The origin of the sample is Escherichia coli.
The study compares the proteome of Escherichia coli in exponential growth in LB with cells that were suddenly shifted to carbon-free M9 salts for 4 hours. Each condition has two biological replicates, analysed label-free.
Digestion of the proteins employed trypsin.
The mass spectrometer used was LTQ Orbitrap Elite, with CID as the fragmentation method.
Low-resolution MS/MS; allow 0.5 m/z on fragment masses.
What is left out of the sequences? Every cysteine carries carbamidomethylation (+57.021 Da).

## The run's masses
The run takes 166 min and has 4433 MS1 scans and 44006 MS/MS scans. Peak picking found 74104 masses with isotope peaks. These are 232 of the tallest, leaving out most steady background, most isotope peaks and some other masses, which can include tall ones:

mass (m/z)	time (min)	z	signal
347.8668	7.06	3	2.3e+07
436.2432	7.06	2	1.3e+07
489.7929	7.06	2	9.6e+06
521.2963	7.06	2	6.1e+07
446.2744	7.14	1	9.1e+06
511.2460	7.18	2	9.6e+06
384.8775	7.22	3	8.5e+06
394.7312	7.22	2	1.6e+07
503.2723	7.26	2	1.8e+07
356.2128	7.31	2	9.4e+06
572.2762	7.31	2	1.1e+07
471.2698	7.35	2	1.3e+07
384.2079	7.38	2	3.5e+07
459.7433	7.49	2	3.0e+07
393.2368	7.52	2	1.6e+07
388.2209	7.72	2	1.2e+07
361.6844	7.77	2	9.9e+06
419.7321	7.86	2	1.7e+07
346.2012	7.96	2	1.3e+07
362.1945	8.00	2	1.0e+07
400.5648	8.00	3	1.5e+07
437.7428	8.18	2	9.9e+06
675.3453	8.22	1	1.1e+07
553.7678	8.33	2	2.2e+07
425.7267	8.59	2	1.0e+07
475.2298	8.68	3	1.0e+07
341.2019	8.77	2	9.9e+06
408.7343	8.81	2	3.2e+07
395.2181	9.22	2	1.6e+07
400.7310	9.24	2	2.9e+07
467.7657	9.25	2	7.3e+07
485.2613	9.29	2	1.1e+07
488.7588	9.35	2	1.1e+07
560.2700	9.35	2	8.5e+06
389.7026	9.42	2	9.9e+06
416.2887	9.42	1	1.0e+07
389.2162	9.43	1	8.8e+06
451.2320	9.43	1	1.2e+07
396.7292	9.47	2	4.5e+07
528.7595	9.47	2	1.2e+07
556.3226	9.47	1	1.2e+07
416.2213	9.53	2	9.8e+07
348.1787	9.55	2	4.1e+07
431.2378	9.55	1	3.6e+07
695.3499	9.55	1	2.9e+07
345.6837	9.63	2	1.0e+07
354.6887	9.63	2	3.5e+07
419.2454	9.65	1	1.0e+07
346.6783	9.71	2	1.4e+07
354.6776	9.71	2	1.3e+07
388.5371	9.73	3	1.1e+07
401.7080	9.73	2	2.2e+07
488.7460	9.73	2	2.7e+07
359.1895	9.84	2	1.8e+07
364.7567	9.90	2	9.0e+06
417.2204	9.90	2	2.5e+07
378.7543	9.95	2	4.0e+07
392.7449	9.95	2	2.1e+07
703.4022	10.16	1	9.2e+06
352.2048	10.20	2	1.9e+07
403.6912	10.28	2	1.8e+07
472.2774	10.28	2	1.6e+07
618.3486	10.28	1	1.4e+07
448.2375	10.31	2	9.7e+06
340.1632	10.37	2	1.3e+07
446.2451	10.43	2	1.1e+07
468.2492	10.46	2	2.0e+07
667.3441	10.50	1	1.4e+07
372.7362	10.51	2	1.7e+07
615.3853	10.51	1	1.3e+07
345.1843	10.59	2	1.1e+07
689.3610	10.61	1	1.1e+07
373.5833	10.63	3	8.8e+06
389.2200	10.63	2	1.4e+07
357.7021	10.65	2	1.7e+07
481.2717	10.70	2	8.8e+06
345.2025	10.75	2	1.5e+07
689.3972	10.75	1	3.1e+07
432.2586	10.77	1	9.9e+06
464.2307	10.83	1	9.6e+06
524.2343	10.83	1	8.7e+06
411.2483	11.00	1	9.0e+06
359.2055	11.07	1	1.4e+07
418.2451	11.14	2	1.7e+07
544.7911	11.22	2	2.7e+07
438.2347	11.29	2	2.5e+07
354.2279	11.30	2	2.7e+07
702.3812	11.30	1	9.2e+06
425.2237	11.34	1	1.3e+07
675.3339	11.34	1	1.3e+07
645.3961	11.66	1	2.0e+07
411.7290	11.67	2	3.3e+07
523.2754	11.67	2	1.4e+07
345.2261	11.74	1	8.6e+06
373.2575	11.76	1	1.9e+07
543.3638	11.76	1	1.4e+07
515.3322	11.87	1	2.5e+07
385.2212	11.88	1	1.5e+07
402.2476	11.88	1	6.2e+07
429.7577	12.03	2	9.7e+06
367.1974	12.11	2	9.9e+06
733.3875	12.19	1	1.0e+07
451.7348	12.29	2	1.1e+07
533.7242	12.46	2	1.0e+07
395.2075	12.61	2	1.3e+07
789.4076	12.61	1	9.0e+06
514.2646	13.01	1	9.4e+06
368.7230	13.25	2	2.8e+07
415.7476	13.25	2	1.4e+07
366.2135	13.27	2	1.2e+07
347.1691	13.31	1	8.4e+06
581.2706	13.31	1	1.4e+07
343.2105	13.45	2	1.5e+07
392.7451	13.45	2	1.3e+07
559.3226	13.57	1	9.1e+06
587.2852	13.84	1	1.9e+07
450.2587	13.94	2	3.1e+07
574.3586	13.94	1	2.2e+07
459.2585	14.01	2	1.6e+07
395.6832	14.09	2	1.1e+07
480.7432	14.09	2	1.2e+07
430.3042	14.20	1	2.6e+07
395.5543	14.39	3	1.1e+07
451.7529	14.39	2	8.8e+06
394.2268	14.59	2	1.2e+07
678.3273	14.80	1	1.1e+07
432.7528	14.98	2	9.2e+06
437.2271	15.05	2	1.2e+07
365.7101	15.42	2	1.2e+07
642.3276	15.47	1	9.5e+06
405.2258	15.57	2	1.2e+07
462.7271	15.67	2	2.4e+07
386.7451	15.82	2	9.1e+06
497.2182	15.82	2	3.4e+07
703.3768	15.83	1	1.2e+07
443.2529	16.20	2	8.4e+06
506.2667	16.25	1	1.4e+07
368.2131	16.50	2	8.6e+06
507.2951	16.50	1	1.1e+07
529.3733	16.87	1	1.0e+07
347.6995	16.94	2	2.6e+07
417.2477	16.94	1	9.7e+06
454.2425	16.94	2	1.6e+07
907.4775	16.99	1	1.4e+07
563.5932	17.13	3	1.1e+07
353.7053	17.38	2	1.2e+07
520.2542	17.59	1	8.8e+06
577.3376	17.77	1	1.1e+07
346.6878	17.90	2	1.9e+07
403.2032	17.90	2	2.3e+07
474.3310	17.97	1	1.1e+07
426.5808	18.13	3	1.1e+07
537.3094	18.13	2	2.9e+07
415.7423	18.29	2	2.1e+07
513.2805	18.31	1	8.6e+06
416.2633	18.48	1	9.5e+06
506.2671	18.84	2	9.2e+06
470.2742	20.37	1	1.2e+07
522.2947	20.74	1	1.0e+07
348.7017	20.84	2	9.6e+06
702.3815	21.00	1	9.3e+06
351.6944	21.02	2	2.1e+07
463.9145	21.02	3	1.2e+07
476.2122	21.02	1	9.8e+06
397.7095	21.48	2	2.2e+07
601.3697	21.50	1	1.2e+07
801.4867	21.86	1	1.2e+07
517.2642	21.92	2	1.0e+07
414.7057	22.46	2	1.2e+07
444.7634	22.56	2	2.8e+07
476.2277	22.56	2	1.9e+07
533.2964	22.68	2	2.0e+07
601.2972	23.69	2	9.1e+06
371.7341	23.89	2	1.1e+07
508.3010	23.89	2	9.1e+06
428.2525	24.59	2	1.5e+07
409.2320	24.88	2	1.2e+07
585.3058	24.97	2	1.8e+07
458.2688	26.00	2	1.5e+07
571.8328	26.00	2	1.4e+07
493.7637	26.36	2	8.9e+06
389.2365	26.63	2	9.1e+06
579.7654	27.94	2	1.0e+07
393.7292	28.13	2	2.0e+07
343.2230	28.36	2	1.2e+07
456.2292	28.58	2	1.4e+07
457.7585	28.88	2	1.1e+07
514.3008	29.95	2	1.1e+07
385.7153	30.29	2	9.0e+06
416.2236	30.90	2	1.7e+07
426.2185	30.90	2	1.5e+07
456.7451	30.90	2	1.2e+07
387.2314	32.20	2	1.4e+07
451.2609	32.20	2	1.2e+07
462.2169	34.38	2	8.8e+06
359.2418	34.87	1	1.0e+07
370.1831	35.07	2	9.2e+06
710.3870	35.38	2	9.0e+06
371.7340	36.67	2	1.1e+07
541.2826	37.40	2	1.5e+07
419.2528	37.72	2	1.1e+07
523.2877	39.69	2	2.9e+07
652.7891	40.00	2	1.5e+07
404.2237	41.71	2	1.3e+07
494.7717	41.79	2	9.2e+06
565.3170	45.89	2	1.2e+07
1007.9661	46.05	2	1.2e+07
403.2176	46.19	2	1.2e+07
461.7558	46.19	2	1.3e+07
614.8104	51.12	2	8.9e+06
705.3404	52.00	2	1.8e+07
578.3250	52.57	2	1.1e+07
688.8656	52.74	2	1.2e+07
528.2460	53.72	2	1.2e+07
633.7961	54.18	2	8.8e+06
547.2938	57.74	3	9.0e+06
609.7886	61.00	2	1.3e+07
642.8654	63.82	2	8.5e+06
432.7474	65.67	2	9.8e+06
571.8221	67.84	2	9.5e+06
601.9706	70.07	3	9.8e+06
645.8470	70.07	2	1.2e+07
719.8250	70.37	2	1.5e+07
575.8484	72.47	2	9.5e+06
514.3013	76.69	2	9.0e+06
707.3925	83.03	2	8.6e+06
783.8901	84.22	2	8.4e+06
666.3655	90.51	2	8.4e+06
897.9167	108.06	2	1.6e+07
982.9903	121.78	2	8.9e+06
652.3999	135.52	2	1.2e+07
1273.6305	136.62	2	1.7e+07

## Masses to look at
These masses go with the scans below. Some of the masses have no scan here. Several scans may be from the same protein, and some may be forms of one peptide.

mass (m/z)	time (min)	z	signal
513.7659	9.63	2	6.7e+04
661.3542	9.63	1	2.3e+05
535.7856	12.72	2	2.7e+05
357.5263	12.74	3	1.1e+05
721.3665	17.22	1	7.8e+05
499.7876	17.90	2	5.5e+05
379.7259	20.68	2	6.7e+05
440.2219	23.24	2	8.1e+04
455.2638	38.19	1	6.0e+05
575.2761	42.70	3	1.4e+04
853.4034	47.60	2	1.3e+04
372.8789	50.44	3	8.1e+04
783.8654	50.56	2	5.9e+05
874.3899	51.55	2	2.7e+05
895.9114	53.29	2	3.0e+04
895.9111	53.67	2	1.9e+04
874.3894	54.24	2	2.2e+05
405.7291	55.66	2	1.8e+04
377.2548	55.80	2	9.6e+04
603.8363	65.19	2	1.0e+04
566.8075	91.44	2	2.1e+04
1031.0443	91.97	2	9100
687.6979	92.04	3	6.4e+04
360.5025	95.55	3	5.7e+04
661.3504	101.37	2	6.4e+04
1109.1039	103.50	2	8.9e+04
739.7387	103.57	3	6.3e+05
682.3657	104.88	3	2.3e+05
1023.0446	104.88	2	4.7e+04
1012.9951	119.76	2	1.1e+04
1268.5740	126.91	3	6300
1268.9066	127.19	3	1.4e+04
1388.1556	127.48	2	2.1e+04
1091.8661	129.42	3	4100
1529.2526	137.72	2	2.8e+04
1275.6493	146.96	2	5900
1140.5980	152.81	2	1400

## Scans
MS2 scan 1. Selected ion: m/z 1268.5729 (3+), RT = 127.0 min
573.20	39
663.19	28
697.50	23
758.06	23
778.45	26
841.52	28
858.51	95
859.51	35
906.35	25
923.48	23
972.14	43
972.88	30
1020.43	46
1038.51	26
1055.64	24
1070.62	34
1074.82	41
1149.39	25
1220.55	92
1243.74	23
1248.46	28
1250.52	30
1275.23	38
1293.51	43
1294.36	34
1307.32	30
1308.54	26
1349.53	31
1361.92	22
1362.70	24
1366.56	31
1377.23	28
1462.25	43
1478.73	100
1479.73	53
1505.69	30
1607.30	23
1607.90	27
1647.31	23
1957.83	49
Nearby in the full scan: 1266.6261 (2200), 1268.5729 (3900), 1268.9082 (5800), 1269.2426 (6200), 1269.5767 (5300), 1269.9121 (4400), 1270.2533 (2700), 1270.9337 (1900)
Fragment ions: {"663.19": "y5", "906.35": "y7", "1020.43": "y8", "1149.39": "y9", "1220.55": "y10", "1307.32": "y11", "1070.62": "y18^2", "1366.56": "y23^2", "1293.51": "b12", "841.52": "b8-H2O", "1055.64": "b10-H2O", "1478.73": "y13 or b14", "1294.36": "b12 isotope"}
Peptide call: GETQVTDQLTGYGQWEYQIQGNSAENENNSWTR, probability 90%
Protein: Outer membrane porin C (ompC, P06996)

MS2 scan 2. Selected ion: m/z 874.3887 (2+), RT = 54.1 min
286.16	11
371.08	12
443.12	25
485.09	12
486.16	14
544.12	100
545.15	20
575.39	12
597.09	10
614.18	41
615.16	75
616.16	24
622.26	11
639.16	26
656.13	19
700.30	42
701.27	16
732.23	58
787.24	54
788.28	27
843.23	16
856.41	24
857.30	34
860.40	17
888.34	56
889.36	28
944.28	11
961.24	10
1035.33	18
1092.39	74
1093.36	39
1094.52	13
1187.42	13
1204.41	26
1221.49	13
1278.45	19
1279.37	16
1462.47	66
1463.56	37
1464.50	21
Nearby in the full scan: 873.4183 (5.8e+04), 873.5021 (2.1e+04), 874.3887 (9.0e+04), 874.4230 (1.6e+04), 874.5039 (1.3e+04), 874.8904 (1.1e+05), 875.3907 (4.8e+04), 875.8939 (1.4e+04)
Fragment ions: {"443.12": "y4", "544.12": "y5", "700.30": "y7", "787.24": "y8", "888.34": "y9", "1035.33": "y10", "1092.39": "y11", "1221.49": "y12", "1278.45": "y13", "1462.47": "y15", "732.23": "y15^2", "286.16": "b3", "656.13": "b7", "961.24": "b10", "1204.41": "b13", "639.16": "b7-NH3", "843.23": "b9-NH3", "944.28": "b10-NH3", "1187.42": "b13-NH3", "545.15": "y5 isotope", "701.27": "y7 isotope", "788.28": "y8 isotope", "889.36": "y9 isotope", "1093.36": "y11 isotope", "1279.37": "y13 isotope", "1463.56": "y15 isotope"}
Peptide call: NGNPSGEGFTSGVTNN(-17.03)GR, probability 35%; else NGNPSGEGFTSGVTN(-17.03)NGR, probability 35%
Protein: Outer membrane porin C (ompC, P06996), if the peptide is right

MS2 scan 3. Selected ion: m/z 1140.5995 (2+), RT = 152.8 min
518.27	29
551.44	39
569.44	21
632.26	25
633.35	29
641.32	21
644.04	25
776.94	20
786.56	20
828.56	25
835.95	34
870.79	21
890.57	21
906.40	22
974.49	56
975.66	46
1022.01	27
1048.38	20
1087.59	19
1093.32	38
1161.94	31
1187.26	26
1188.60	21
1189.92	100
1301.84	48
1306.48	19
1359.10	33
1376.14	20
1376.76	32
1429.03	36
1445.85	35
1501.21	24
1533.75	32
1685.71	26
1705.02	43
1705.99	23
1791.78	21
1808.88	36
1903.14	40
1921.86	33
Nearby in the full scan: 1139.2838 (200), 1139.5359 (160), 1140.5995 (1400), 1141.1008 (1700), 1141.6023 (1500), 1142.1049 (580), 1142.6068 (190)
Fragment ions: {"632.26": "y6", "974.49": "y9", "1087.59": "y10", "1188.60": "y11", "1445.85": "y13", "1705.02": "y16", "633.35": "b6", "906.40": "b9", "1306.48": "b12", "1705.99": "y16 isotope"}
Peptide call: VYELAGDSAWTLTQLAAELTK, probability 90%
Protein: Quinone oxidoreductase 2 (qorB, P39315)

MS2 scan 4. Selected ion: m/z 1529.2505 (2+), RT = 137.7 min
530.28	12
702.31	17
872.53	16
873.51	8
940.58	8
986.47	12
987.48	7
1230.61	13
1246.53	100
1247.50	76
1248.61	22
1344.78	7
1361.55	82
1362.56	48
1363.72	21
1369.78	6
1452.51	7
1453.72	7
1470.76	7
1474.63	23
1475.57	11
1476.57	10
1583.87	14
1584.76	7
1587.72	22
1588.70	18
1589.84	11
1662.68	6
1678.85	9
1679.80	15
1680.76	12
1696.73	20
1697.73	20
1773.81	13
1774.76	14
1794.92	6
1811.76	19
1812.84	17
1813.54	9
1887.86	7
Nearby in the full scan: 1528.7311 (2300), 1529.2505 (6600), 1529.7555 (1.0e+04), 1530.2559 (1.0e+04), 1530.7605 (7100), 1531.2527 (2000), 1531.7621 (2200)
Fragment ions: {"530.28": "y4", "702.31": "y6", "872.53": "y8", "986.47": "y9", "1246.53": "y11", "1361.55": "y12", "1474.63": "y13", "1587.72": "y14", "1773.81": "y16", "1887.86": "y17", "940.58": "b9", "1470.76": "b14", "1583.87": "b15", "1696.73": "b16", "1811.76": "b17", "1452.51": "b14-H2O", "1453.72": "b14-NH3", "1678.85": "b16-H2O", "1679.80": "b16-NH3", "1794.92": "b17-NH3", "873.51": "y8 isotope", "987.48": "y9 isotope", "1247.50": "y11 isotope", "1362.56": "y12 isotope", "1475.57": "y13 isotope", "1584.76": "b15 isotope", "1588.70": "y14 isotope", "1680.76": "b16-NH3 isotope", "1697.73": "b16 isotope", "1774.76": "y16 isotope", "1812.84": "b17 isotope"}
Peptide call: DLTINALAQDDNGEIIDPYNGLGDLQNR, probability 90%
Protein: Multifunctional CCA protein (cca, P06961)

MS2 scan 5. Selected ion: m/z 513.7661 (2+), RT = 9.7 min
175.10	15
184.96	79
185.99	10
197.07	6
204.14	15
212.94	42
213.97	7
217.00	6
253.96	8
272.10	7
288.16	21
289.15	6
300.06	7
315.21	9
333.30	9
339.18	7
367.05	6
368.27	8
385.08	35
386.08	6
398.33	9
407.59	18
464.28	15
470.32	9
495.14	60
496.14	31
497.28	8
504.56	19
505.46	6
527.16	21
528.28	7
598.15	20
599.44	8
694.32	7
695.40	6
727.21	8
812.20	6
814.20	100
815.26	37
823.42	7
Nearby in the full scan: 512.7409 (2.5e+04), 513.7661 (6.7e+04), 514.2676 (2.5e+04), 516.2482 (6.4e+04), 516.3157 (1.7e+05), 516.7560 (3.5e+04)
Fragment ions: {"204.14": "y2", "333.30": "y3", "470.32": "y4", "527.16": "y5", "598.15": "y6", "727.21": "y7", "814.20": "y8", "407.59": "y8^2", "464.28": "y9^2", "212.94": "b2", "300.06": "b3", "694.32": "b7", "823.42": "b8", "315.21": "y3-H2O", "184.96": "a2", "272.10": "a3", "504.56": "p-H2O^2", "528.28": "y5 isotope", "815.26": "y8 isotope"}
Peptide call: VISEAGHEGK, probability 99%
Protein: Quinone oxidoreductase 2 (qorB, P39315)

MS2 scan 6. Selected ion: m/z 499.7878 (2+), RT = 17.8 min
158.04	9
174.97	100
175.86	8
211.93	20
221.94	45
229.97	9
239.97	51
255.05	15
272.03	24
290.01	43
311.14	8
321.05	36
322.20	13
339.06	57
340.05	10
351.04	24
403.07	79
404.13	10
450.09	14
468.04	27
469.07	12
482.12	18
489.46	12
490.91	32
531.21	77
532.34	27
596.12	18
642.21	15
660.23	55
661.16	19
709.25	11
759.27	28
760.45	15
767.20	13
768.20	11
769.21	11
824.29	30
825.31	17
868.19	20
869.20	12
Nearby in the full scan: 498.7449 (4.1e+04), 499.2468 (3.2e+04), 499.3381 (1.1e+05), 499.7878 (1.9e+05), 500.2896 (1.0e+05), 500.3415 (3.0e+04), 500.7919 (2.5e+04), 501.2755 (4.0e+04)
Fragment ions: {"174.97": "y1", "290.01": "y2", "403.07": "y3", "531.21": "y4", "660.23": "y5", "759.27": "y6", "239.97": "b2", "339.06": "b3", "468.04": "b4", "596.12": "b5", "709.25": "b6", "824.29": "b7", "158.04": "y1-NH3", "272.03": "y2-H2O", "642.21": "y5-H2O", "221.94": "b2-H2O", "321.05": "b3-H2O", "450.09": "b4-H2O", "211.93": "a2", "311.14": "a3", "490.91": "p-H2O^2", "404.13": "y3 isotope", "469.07": "b4 isotope", "532.34": "y4 isotope", "661.16": "y5 isotope", "760.45": "y6 isotope", "825.31": "b7 isotope"}
Peptide call: (-17.03)-QKVEKLDR, probability 99%
Protein: Peptide deformylase (def, P0A6K5)

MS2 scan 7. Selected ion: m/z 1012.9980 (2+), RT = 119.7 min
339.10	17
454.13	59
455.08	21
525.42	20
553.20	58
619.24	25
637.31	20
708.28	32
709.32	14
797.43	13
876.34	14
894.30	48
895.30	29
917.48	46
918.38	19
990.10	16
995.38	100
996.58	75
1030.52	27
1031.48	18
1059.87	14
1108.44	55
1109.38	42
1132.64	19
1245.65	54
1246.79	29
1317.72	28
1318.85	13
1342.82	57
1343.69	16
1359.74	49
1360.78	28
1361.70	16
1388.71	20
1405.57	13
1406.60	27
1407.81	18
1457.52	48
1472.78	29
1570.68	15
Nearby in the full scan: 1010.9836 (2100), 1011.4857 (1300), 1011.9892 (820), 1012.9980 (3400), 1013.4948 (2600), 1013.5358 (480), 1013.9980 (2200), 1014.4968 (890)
Fragment ions: {"637.31": "y5", "708.28": "y6", "894.30": "y8", "995.38": "y9", "1108.44": "y10", "1245.65": "y11", "1359.74": "y12", "1472.78": "y13", "339.10": "b3", "454.13": "b4", "553.20": "b5", "917.48": "b8", "1030.52": "b9", "1317.72": "b12", "1388.71": "b13", "619.24": "y5-H2O", "876.34": "y8-H2O", "525.42": "a5", "455.08": "b4 isotope", "709.32": "y6 isotope", "895.30": "y8 isotope", "918.38": "b8 isotope", "996.58": "y9 isotope", "1031.48": "b9 isotope", "1109.38": "y10 isotope", "1246.79": "y11 isotope", "1318.85": "b12 isotope", "1360.78": "y12 isotope"}
Peptide call: (-17.03)-QQVDVINHLTGEAMTETR, probability 99%
Protein: Glyoxalase ElbB (elbB, P0ABU5)

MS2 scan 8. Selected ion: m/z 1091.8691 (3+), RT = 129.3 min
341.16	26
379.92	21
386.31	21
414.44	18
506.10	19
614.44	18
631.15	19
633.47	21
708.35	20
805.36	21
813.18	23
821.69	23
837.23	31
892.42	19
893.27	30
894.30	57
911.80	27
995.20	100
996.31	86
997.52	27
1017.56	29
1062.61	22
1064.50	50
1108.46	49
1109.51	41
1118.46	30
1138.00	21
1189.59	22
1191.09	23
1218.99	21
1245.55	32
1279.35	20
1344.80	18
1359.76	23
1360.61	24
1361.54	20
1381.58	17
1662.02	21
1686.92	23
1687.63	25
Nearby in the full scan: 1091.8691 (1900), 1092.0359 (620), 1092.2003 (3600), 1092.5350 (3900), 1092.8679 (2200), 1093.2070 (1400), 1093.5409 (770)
Compared with scan 7, this peptide measures about 1248.60 Da heavier. Shared peaks include that scan's y6, y8, y9, y10, y11 and y12.
Fragment ions: {"506.10": "y4", "708.35": "y6", "837.23": "y7", "894.30": "y8", "995.20": "y9", "1108.46": "y10", "1245.55": "y11", "1359.76": "y12", "1686.92": "y15", "893.27": "y16^2", "892.42": "b9", "1360.61": "b13", "1191.09": "b22^2", "1218.99": "b23^2", "813.18": "b23^3", "1109.51": "y10 isotope", "1361.54": "b13 isotope"}
Peptide call: SGAQAVCFAPDKQQVDVINHLTGEAMTETR, probability 90%
Protein: Glyoxalase ElbB (elbB, P0ABU5)

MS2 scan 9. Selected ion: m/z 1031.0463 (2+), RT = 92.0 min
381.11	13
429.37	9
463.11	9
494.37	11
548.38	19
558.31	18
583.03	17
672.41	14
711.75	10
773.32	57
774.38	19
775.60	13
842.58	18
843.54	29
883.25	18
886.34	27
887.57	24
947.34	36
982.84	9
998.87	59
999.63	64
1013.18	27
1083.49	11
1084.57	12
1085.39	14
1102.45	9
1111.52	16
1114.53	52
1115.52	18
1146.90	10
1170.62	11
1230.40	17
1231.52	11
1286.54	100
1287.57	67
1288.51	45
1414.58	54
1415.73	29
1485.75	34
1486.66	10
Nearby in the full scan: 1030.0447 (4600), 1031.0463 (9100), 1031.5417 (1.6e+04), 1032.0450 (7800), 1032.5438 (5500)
Fragment ions: {"558.31": "y6", "672.41": "y7", "773.32": "y8", "886.34": "y9", "1114.53": "y11", "1286.54": "y13", "1414.58": "y14", "1485.75": "y15", "843.54": "y17^2", "463.11": "b4", "947.34": "b9", "774.38": "y8 isotope", "1115.52": "y11 isotope", "1287.57": "y13 isotope", "1415.73": "y14 isotope", "1486.66": "y15 isotope"}
Peptide call: LM(+15.99)DSIAKGDEVLTNGGLVGR, probability 99%
Protein: Sec translocon accessory complex subunit YajC (yajC, P0ADZ9)

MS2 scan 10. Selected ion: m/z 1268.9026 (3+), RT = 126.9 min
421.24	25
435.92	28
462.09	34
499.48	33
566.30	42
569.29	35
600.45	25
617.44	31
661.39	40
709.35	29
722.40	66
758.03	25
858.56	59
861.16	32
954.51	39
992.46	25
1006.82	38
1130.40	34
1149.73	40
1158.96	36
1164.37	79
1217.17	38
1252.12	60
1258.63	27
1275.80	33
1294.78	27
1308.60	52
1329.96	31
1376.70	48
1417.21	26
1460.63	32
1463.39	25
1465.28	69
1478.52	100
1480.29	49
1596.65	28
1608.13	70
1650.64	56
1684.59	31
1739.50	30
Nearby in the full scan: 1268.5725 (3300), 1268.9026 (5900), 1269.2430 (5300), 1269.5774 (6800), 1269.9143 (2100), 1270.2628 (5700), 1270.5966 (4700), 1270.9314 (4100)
Fragment ions: {"462.09": "y3", "1006.82": "y17^2", "1417.21": "y24^2", "1130.40": "b11", "1164.37": "y19^2 or b20^2", "1478.52": "y13 or b14"}
Peptide call: GETQVTDQLTGYGQWEYQIQ(+0.98)GNSAENENNSWTR, probability 30%; else GETQVTDQLTGYGQWEYQIQGNSAEN(+0.98)ENNSWTR, probability 15%; else GETQVTDQLTGYGQWEYQIQGN(+0.98)SAENENNSWTR, probability 15%; else GETQVTDQLTGYGQWEYQIQGNSAENEN(+0.98)NSWTR, probability 10%
Protein: Outer membrane porin C (ompC, P06996), if the peptide is right

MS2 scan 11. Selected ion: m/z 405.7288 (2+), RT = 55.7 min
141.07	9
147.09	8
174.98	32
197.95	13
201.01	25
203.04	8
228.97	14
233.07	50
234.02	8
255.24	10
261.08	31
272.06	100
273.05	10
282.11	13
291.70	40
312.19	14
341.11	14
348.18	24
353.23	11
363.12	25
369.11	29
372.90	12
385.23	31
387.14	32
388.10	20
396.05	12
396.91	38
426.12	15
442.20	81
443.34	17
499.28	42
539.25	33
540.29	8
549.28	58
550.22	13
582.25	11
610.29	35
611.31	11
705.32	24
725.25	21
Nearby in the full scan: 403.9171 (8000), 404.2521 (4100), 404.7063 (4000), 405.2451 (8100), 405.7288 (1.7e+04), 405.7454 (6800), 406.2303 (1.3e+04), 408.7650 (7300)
Fragment ions: {"174.98": "y1", "272.06": "y2", "369.11": "y3", "348.18": "y6^2", "442.20": "b4", "539.25": "b5", "396.91": "p-H2O^2", "443.34": "b4 isotope", "540.29": "b5 isotope"}
Peptide call: DNVLPPR, probability 80%
Protein: Integrase for cryptic prophage CP-933M (Z1323, A0A7Z2F753), if the peptide is right

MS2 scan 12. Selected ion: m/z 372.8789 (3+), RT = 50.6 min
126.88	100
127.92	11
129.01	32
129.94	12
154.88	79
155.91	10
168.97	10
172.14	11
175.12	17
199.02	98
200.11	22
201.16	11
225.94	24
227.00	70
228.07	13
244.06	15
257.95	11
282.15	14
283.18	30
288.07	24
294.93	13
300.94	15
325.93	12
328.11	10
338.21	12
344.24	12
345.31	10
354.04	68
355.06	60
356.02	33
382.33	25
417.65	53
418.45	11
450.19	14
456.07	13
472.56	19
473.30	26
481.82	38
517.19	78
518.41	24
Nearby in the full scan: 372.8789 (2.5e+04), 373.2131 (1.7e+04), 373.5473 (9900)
Fragment ions: {"175.12": "y1", "450.19": "y3", "382.33": "y6^2", "417.65": "y7^2", "481.82": "y8^2", "154.88": "b2", "283.18": "b3", "126.88": "a2", "354.04": "b4 or y9^3"}
Peptide call: GPQAAEIFKR, probability 99%
Protein: Molybdate-binding protein ModA (modA, P37329)

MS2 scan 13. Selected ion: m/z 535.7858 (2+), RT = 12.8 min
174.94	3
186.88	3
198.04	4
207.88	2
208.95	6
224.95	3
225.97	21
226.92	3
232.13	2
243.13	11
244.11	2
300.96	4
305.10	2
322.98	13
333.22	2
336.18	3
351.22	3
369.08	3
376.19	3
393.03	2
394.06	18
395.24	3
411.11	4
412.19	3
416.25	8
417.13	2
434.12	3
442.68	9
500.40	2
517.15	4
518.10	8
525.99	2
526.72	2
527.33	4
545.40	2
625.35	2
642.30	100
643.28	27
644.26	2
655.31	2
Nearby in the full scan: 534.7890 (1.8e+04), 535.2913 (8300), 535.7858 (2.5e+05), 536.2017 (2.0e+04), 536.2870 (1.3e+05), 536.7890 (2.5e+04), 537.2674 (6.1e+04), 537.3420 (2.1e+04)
Fragment ions: {"174.94": "y1", "416.25": "y3", "642.30": "y5", "442.68": "y7^2", "186.88": "b2", "300.96": "b3", "411.11": "b4-H2O", "417.13": "y3 isotope", "643.28": "y5 isotope"}
Peptide call: ADNKPELQR, probability 99%
Protein: Threonine/serine transporter ThrP (thrP, P27837)

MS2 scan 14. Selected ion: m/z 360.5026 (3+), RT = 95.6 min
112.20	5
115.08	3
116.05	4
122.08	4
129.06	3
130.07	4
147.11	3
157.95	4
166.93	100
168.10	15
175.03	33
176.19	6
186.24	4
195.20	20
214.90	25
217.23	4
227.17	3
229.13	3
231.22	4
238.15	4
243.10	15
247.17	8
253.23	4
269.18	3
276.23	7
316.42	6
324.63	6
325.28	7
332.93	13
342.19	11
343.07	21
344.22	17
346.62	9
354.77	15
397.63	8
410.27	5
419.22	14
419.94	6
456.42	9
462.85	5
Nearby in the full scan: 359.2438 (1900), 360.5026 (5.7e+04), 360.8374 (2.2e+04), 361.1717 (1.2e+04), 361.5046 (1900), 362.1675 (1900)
Fragment ions: -
Peptide call: unknown

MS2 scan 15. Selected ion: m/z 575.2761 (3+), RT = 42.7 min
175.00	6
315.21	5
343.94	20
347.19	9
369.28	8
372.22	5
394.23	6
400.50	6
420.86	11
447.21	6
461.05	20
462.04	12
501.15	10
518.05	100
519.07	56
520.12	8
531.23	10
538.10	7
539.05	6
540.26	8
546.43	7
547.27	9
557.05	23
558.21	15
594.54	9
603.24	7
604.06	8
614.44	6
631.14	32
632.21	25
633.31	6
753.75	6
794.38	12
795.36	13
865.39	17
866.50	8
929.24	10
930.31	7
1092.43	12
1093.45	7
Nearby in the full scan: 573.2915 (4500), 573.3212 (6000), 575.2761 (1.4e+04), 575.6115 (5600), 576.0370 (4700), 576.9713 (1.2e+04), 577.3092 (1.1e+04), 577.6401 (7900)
Fragment ions: {"175.00": "y1", "347.19": "y3", "461.05": "y4", "518.05": "y5", "631.14": "y6", "794.38": "y7", "865.39": "y8", "343.94": "b6^2", "547.27": "b10^2", "604.06": "b11^2", "501.15": "y5-NH3", "538.10": "b10-H2O^2", "866.50": "y8 isotope"}
Peptide call: RTDAQN(+0.98)TAAYIGNGDR, probability 50%; else RTDAQNTAAYIGN(+0.98)GDR, probability 20%; else RTDAQ(+0.98)NTAAYIGNGDR, probability 20%
Protein: Outer membrane porin C (ompC, P06996)

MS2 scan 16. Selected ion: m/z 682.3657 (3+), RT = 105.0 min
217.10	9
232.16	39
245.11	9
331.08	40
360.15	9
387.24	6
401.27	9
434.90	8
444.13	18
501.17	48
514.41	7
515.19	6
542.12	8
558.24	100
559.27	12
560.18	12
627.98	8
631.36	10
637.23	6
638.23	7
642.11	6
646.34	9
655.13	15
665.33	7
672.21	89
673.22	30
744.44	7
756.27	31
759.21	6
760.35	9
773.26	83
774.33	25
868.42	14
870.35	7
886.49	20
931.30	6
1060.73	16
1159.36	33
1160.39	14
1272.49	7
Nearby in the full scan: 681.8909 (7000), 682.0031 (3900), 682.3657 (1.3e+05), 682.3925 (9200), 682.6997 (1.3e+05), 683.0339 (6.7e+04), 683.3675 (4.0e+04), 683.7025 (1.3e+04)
Compared with scan 9, this peptide measures about 16.00 Da lighter. Shared peaks include scan 9's y6, y7, y8 and y9. Shifted by that mass: that scan's b9 to 931.30.
Fragment ions: {"232.16": "y2", "331.08": "y3", "444.13": "y4", "501.17": "y5", "558.24": "y6", "672.21": "y7", "773.26": "y8", "387.24": "y8^2", "886.49": "y9", "245.11": "b2", "360.15": "b3", "631.36": "b6", "759.21": "b7", "931.30": "b9", "1159.36": "b11", "1272.49": "b12", "637.23": "b12^2", "744.44": "b14^2", "655.13": "y7-NH3", "756.27": "y8-NH3", "868.42": "y9-H2O", "542.12": "b5-H2O", "627.98": "b12-H2O^2", "217.10": "a2", "559.27": "y6 isotope", "673.22": "y7 isotope", "774.33": "y8 isotope", "1160.39": "b11 isotope"}
Peptide call: LMDSIAKGDEVLTNGGLVGR, probability 99%
Protein: Sec translocon accessory complex subunit YajC (yajC, P0ADZ9)

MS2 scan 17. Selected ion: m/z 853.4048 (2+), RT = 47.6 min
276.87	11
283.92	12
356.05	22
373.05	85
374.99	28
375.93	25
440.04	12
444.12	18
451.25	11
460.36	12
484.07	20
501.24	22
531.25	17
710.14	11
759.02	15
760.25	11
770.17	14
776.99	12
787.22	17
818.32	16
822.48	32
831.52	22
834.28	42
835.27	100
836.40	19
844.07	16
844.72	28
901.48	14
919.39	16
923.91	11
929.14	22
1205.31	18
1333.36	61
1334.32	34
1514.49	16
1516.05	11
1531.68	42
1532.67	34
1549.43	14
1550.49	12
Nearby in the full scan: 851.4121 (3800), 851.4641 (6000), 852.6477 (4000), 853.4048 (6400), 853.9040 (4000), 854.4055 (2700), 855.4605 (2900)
Fragment ions: {"501.24": "y5", "919.39": "y9", "460.36": "y9^2", "1333.36": "y13", "1549.43": "y15", "373.05": "b3", "787.22": "b7", "929.14": "b9", "1205.31": "b11", "1531.68": "b15", "484.07": "y5-NH3", "451.25": "y9-H2O^2", "356.05": "b3-NH3", "770.17": "b7-NH3", "1514.49": "b15-NH3", "444.12": "y4 or b4", "844.07": "p-H2O^2", "1334.32": "y13 isotope", "1532.67": "b15 isotope", "1550.49": "y15 isotope"}
Peptide call: RTDAQNTAAYIGN(-17.03)GDR, probability 35%
Protein: Outer membrane porin C (ompC, P06996), if the peptide is right

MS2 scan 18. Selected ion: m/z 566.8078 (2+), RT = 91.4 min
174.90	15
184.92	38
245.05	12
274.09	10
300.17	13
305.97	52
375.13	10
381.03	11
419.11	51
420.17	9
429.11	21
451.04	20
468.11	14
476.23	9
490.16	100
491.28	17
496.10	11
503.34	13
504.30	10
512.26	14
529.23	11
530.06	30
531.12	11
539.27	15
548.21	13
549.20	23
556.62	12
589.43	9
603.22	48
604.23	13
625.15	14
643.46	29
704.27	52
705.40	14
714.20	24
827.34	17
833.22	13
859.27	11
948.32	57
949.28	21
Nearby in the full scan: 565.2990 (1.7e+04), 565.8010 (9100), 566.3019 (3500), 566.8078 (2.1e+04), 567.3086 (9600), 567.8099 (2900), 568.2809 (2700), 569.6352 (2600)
Fragment ions: {"174.90": "y1", "305.97": "y2", "419.11": "y3", "490.16": "y4", "603.22": "y5", "704.27": "y6", "833.22": "y7", "948.32": "y8", "184.92": "b2", "300.17": "b3", "429.11": "b4", "530.06": "b5", "714.20": "b7", "827.34": "b8", "625.15": "b6-H2O", "420.17": "y3 isotope", "491.28": "y4 isotope", "531.12": "b5 isotope", "604.23": "y5 isotope", "705.40": "y6 isotope", "949.28": "y8 isotope"}
Peptide call: IADETLALMR, probability 99%
Protein: Multifunctional CCA protein (cca, P06961)

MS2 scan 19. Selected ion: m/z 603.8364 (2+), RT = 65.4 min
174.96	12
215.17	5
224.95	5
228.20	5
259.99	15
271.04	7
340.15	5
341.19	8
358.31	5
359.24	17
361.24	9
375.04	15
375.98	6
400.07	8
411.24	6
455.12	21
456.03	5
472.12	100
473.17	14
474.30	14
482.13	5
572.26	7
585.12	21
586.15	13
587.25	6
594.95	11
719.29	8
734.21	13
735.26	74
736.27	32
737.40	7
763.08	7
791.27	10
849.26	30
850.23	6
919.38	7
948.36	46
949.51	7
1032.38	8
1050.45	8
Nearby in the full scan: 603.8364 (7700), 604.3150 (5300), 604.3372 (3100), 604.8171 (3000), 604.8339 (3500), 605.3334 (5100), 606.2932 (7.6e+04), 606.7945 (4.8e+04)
Fragment ions: {"174.96": "y1", "572.26": "y5", "735.26": "y6", "1050.45": "y9", "472.12": "b4", "791.27": "b7", "1032.38": "b9", "271.04": "y2-NH3", "340.15": "b3-NH3", "455.12": "b4-NH3", "594.95": "p-H2O^2", "456.03": "b4-NH3 isotope", "473.17": "b4 isotope", "736.27": "y6 isotope"}
Peptide call: RLSDYGVQLR, probability 98%
Protein: Small ribosomal subunit protein uS4 (rpsD, P0A7W0)

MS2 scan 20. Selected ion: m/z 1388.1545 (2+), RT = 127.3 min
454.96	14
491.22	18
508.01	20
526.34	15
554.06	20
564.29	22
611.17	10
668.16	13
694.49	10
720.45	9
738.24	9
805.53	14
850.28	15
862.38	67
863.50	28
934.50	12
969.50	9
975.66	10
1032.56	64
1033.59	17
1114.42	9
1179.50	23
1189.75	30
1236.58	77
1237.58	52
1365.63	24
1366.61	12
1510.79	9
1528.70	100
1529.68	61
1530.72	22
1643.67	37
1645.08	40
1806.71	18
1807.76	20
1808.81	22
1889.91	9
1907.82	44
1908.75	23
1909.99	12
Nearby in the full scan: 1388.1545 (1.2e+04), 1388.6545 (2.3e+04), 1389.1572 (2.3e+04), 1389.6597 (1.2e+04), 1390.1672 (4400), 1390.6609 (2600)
Fragment ions: {"564.29": "y5", "805.53": "y8", "862.38": "y9", "975.66": "y10", "1032.56": "y11", "1179.50": "y12", "1236.58": "y13", "1365.63": "y14", "1528.70": "y15", "1643.67": "y16", "1806.71": "y17", "1907.82": "y18", "1189.75": "y24^2", "454.96": "b5", "554.06": "b6", "611.17": "b7", "668.16": "b8", "969.50": "b11", "1510.79": "y15-H2O", "1889.91": "y18-H2O", "738.24": "b9-NH3", "850.28": "b10-H2O", "1114.42": "b12-H2O", "526.34": "a6", "863.50": "y9 isotope", "1033.59": "y11 isotope", "1237.58": "y13 isotope", "1366.61": "y14 isotope", "1529.68": "y15 isotope", "1807.76": "y17 isotope", "1908.75": "y18 isotope"}
Peptide call: (-17.03)-QNGDGVGGSITYDYEGFGIGGAISSSKR, probability 99%
Protein: Outer membrane porin C (ompC, P06996)

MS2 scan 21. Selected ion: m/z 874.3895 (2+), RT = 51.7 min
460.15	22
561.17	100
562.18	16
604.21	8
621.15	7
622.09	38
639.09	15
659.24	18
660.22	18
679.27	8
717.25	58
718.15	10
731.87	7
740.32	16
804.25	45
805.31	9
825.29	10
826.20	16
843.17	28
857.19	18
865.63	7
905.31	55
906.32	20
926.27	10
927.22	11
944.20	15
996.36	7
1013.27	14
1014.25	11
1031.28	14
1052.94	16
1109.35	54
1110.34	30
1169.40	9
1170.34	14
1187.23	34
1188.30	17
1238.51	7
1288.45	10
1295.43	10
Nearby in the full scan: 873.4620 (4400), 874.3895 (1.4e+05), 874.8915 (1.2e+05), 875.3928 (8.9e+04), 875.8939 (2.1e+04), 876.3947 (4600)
Fragment ions: {"460.15": "y4", "561.17": "y5", "660.22": "y6", "717.25": "y7", "804.25": "y8", "905.31": "y9", "1109.35": "y11", "1238.51": "y12", "1295.43": "y13", "740.32": "y15^2", "639.09": "b7", "843.17": "b9", "944.20": "b10", "1031.28": "b11", "1187.23": "b13", "1288.45": "b14", "621.15": "b7-H2O", "622.09": "b7-NH3", "679.27": "b8-NH3", "826.20": "b9-NH3", "926.27": "b10-H2O", "927.22": "b10-NH3", "1013.27": "b11-H2O", "1169.40": "b13-H2O", "1170.34": "b13-NH3", "562.18": "y5 isotope", "718.15": "y7 isotope", "805.31": "y8 isotope", "906.32": "y9 isotope", "1110.34": "y11 isotope", "1188.30": "b13 isotope"}
Peptide call: NGN(-17.03)PSGEGFTSGVTNNGR, probability 50%; else N(-17.03)GNPSGEGFTSGVTNNGR, probability 20%
Protein: Outer membrane porin C (ompC, P06996), if the peptide is right

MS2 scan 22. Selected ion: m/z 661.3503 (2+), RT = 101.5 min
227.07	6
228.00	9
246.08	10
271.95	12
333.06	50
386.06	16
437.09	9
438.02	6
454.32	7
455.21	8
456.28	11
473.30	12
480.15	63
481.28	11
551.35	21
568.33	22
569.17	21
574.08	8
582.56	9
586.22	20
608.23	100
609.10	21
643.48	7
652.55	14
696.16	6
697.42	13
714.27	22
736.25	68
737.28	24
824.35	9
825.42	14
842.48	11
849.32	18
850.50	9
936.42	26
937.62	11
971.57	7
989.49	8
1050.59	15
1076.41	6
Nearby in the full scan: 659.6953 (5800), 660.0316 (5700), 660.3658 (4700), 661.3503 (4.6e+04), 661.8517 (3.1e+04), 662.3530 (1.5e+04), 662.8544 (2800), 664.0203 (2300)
Fragment ions: {"246.08": "y2", "333.06": "y3", "480.15": "y4", "551.35": "y5", "608.23": "y6", "736.25": "y7", "849.32": "y8", "936.42": "y9", "271.95": "b3", "386.06": "b4", "586.22": "b6", "714.27": "b7", "842.48": "b9", "989.49": "b10", "1076.41": "b11", "228.00": "y2-H2O", "455.21": "b5-H2O", "696.16": "b7-H2O", "824.35": "b9-H2O", "825.42": "b9-NH3", "971.57": "b10-H2O", "652.55": "p-H2O^2", "481.28": "y4 isotope", "609.10": "y6 isotope", "737.28": "y7 isotope", "850.50": "y8 isotope"}
Peptide call: SALNSLQGAFSAR, probability 99%
Protein: tRNA modification GTPase MnmE (mnmE, Q8XB41)

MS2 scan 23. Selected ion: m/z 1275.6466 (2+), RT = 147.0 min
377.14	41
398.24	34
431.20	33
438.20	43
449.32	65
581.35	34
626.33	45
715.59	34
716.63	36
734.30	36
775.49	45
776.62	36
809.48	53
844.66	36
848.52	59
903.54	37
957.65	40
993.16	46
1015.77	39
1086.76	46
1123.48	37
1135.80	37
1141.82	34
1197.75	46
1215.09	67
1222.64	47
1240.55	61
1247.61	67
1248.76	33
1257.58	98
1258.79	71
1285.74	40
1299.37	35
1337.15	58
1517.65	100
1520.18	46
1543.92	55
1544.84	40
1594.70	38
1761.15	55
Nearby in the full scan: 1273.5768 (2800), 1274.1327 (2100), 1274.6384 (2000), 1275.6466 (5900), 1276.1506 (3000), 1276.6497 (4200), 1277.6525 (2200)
Fragment ions: {"715.59": "y6", "844.66": "y7", "957.65": "y8", "1086.76": "y9", "1285.74": "y11", "431.20": "b4"}
Peptide call: IAVFGSDMTTEIAQELENNQVLK, probability 90%
Protein: ABC transporter periplasmic-binding protein YphF (yphF, P77269)

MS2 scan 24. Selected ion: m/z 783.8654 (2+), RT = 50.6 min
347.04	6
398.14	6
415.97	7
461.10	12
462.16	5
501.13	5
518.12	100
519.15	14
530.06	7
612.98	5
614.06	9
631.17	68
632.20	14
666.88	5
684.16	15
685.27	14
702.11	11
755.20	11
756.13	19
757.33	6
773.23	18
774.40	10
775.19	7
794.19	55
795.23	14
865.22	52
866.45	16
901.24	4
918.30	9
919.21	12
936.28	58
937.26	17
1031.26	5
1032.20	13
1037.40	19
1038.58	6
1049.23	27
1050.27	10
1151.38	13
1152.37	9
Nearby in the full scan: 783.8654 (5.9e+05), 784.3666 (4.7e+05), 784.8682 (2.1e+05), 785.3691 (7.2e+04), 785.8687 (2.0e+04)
Fragment ions: {"347.04": "y3", "461.10": "y4", "518.12": "y5", "794.19": "y7", "865.22": "y8", "936.28": "y9", "1037.40": "y10", "1151.38": "y11", "415.97": "b4", "530.06": "b5", "702.11": "b7", "773.23": "b8", "1049.23": "b10", "501.13": "y5-NH3", "666.88": "y13-H2O^2", "612.98": "b6-H2O", "614.06": "b6-NH3", "684.16": "b7-H2O", "755.20": "b8-H2O", "756.13": "b8-NH3", "919.21": "b9-NH3", "1031.26": "b10-H2O", "631.17": "y6 or b6", "918.30": "b9-H2O or y9-H2O", "774.40": "b8 isotope", "795.23": "y7 isotope", "937.26": "y9 isotope", "1038.58": "y10 isotope", "1050.27": "b10 isotope", "1152.37": "y11 isotope"}
Peptide call: TDAQNTAAYIGNGDR, probability 99%
Protein: Outer membrane porin C (ompC, P06996)

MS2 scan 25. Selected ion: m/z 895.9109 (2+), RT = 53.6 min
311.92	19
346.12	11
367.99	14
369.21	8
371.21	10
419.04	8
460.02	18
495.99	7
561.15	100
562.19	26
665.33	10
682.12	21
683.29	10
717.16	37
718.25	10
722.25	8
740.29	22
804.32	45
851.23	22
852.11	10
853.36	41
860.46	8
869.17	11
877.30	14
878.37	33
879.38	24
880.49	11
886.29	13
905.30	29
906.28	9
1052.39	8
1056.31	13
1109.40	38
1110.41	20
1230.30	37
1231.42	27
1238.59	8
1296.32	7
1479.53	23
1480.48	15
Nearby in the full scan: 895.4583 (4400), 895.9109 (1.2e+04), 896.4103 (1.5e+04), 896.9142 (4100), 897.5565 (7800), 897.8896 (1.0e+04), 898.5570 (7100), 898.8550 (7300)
Fragment ions: {"346.12": "y3", "460.02": "y4", "561.15": "y5", "717.16": "y7", "804.32": "y8", "905.30": "y9", "1052.39": "y10", "1109.40": "y11", "1238.59": "y12", "1479.53": "y15", "740.29": "y15^2", "311.92": "b3", "495.99": "b5", "682.12": "b7", "886.29": "b9", "1230.30": "b13", "722.25": "b8-NH3", "869.17": "b9-NH3", "1056.31": "b11-H2O", "562.19": "y5 isotope", "683.29": "b7 isotope", "718.25": "y7 isotope", "906.28": "y9 isotope", "1110.41": "y11 isotope", "1231.42": "b13 isotope", "1480.48": "y15 isotope"}
Peptide call: (+26.02)-NGNPSGEGFTSGVTNNGR, probability 85%
Protein: Outer membrane porin C (ompC, P06996)

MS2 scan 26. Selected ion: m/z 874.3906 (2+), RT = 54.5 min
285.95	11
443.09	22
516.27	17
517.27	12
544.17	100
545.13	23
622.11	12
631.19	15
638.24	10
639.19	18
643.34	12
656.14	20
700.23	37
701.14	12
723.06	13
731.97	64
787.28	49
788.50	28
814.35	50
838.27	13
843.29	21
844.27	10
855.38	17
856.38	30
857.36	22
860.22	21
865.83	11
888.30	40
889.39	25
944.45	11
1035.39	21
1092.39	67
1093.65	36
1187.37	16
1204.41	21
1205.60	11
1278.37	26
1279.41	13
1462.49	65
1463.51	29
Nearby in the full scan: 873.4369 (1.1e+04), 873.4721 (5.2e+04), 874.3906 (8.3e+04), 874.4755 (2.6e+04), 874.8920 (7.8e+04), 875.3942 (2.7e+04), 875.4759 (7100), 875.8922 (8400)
Fragment ions: {"443.09": "y4", "544.17": "y5", "643.34": "y6", "700.23": "y7", "787.28": "y8", "888.30": "y9", "1035.39": "y10", "1092.39": "y11", "1278.37": "y13", "1462.49": "y15", "731.97": "y15^2", "285.95": "b3", "656.14": "b7", "860.22": "b9", "1204.41": "b13", "638.24": "b7-H2O", "639.19": "b7-NH3", "843.29": "b9-NH3", "1187.37": "b13-NH3", "545.13": "y5 isotope", "701.14": "y7 isotope", "844.27": "b9-NH3 isotope", "889.39": "y9 isotope", "1205.60": "b13 isotope", "1279.41": "y13 isotope", "1463.51": "y15 isotope"}
Peptide call: NGNPSGEGFTSGVTNN(-17.03)GR, probability 35%; else NGNPSGEGFTSGVTN(-17.03)NGR, probability 35%
Protein: Outer membrane porin C (ompC, P06996), if the peptide is right

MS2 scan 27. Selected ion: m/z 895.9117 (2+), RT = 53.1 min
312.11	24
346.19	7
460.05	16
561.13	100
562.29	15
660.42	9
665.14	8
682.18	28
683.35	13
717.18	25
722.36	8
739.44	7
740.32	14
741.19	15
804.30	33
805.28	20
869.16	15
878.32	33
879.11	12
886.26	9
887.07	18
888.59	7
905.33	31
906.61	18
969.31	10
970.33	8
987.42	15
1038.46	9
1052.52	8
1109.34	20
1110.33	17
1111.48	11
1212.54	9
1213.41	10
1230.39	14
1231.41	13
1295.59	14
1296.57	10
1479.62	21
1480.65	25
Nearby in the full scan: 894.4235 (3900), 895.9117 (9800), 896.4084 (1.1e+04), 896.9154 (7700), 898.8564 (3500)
Same precursor as scan 25. The peaks in common include scan 25's y5, y7, y8, y9, y10, y11, y15 and y15^2.
Fragment ions: {"346.19": "y3", "460.05": "y4", "561.13": "y5", "660.42": "y6", "717.18": "y7", "804.30": "y8", "905.33": "y9", "1052.52": "y10", "1109.34": "y11", "1295.59": "y13", "1479.62": "y15", "740.32": "y15^2", "312.11": "b3", "682.18": "b7", "739.44": "b8", "886.26": "b9", "987.42": "b10", "1230.39": "b13", "665.14": "b7-NH3", "722.36": "b8-NH3", "869.16": "b9-NH3", "969.31": "b10-H2O", "1212.54": "b13-H2O", "1213.41": "b13-NH3", "887.07": "p-H2O^2", "562.29": "y5 isotope", "683.35": "b7 isotope", "805.28": "y8 isotope", "1110.33": "y11 isotope", "1231.41": "b13 isotope", "1296.57": "y13 isotope"}
Peptide call: (+26.02)-NGNPSGEGFTSGVTNNGR, probability 85%
Protein: Outer membrane porin C (ompC, P06996)

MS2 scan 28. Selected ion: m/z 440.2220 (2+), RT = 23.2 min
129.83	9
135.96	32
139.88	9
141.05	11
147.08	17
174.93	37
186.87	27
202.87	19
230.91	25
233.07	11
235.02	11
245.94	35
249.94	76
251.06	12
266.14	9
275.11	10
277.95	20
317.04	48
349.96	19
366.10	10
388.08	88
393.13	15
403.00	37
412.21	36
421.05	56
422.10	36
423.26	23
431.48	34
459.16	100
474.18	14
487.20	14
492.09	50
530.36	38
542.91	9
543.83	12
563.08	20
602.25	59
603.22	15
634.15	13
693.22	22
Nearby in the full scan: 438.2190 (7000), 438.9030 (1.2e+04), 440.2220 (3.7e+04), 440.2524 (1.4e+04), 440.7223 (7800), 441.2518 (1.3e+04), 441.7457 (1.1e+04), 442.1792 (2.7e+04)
Fragment ions: {"174.93": "y1", "245.94": "y2", "317.04": "y3", "388.08": "y4", "459.16": "y5", "530.36": "y6", "693.22": "y7", "186.87": "b2", "349.96": "b3", "421.05": "b4", "492.09": "b5", "563.08": "b6", "634.15": "b7", "403.00": "b4-H2O", "135.96": "Y immonium"}
Peptide call: ADYAAAAAR, probability 99%
Protein: Quinone oxidoreductase 2 (qorB, P39315)

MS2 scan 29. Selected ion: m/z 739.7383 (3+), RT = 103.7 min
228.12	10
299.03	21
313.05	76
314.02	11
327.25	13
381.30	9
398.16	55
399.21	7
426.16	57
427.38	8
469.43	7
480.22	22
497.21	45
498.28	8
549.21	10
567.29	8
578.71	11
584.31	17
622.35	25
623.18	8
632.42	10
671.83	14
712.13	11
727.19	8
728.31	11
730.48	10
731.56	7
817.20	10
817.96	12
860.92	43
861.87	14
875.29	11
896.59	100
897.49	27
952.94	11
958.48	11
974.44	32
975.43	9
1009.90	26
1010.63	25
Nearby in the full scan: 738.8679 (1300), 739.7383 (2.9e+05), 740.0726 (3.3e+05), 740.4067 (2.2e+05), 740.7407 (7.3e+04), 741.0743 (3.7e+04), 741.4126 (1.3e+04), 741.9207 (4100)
Fragment ions: {"632.42": "y5", "578.71": "y10^2", "622.35": "y11^2", "671.83": "y12^2", "817.20": "y14^2", "860.92": "y15^2", "896.59": "y16^2", "952.94": "y17^2", "1009.90": "y18^2", "313.05": "b3", "426.16": "b4", "497.21": "b5", "584.31": "b6", "875.29": "b8", "974.44": "b9", "480.22": "b5-NH3", "567.29": "b6-NH3", "398.16": "a4", "498.28": "b5 isotope", "975.43": "b9 isotope"}
Peptide call: VVNIASYQVSPNDVVSIREK, probability 99%
Protein: Small ribosomal subunit protein uS4 (rpsD, P0A7W0)

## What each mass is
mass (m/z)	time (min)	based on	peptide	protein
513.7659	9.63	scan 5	VISEAGHEGK	qorB
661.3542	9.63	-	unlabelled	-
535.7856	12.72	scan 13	ADNKPELQR	thrP
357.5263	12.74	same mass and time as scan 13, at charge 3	ADNKPELQR	thrP
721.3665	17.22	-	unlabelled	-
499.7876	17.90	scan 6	(-17.03)-QKVEKLDR	def
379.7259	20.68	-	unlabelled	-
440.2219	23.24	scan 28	ADYAAAAAR	qorB
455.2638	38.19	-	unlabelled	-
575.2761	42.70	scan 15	RTDAQN(+0.98)TAAYIGNGDR (site uncertain)	ompC
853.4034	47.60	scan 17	RTDAQNTAAYIGN(-17.03)GDR (only a guess)	ompC, if the peptide is right
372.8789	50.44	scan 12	GPQAAEIFKR	modA
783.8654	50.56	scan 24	TDAQNTAAYIGNGDR	ompC
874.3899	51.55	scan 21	NGN(-17.03)PSGEGFTSGVTNNGR (uncertain)	ompC, if the peptide is right
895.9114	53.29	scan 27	(+26.02)-NGNPSGEGFTSGVTNNGR	ompC
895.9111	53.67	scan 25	(+26.02)-NGNPSGEGFTSGVTNNGR	ompC
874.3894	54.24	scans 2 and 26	NGNPSGEGFTSGVTNN(-17.03)GR (only a guess)	ompC, if the peptide is right
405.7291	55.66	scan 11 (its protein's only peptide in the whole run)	DNVLPPR (uncertain)	Integrase for cryptic prophage CP-933M (A0A7Z2F753), if the peptide is right (rests on one peptide)
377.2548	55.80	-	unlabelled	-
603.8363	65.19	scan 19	RLSDYGVQLR	rpsD
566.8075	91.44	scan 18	IADETLALMR	cca
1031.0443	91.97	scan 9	LM(+15.99)DSIAKGDEVLTNGGLVGR	yajC
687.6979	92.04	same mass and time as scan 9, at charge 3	LM(+15.99)DSIAKGDEVLTNGGLVGR	yajC
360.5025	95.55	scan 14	unlabelled	-
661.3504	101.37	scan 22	SALNSLQGAFSAR	mnmE
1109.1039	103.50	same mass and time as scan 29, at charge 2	VVNIASYQVSPNDVVSIREK	rpsD
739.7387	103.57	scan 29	VVNIASYQVSPNDVVSIREK	rpsD
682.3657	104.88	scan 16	LMDSIAKGDEVLTNGGLVGR	yajC
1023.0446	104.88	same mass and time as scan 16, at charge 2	LMDSIAKGDEVLTNGGLVGR	yajC
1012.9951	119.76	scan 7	(-17.03)-QQVDVINHLTGEAMTETR	elbB
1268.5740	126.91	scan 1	GETQVTDQLTGYGQWEYQIQGNSAENENNSWTR	ompC
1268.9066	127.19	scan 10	GETQVTDQLTGYGQWEYQIQ(+0.98)GNSAENENNSWTR (only a guess)	ompC, if the peptide is right
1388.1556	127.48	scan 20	(-17.03)-QNGDGVGGSITYDYEGFGIGGAISSSKR	ompC
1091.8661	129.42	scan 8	SGAQAVCFAPDKQQVDVINHLTGEAMTETR	elbB
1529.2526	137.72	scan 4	DLTINALAQDDNGEIIDPYNGLGDLQNR	cca
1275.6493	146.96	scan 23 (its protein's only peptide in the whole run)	IAVFGSDMTTEIAQELENNQVLK	yphF (rests on one peptide)
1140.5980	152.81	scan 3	VYELAGDSAWTLTQLAAELTK	qorB

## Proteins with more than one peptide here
- Scans 1, 15, 20, 24, 25 and 27: 5 peptides of Outer membrane porin C (ompC, P06996). These scans cover residues 63-95, 174-191 and 196-238 of its 367 residues. Scans 2, 10, 17, 21 and 26 may belong here too.
- Scans 3, 5 and 28: 3 peptides of Quinone oxidoreductase 2 (qorB, P39315). These scans cover residues 172-211 of its 286 residues.
- Scans 4 and 18: 2 peptides of Multifunctional CCA protein (cca, P06961). These scans cover residues 92-119 and 152-161 of its 412 residues.
- Scans 7 and 8: 2 peptides of Glyoxalase ElbB (elbB, P0ABU5). These scans cover residues 32-61 of its 217 residues.
- Scans 19 and 29: 2 peptides of Small ribosomal subunit protein uS4 (rpsD, P0A7W0). These scans cover residues 47-56 and 129-148 of its 206 residues.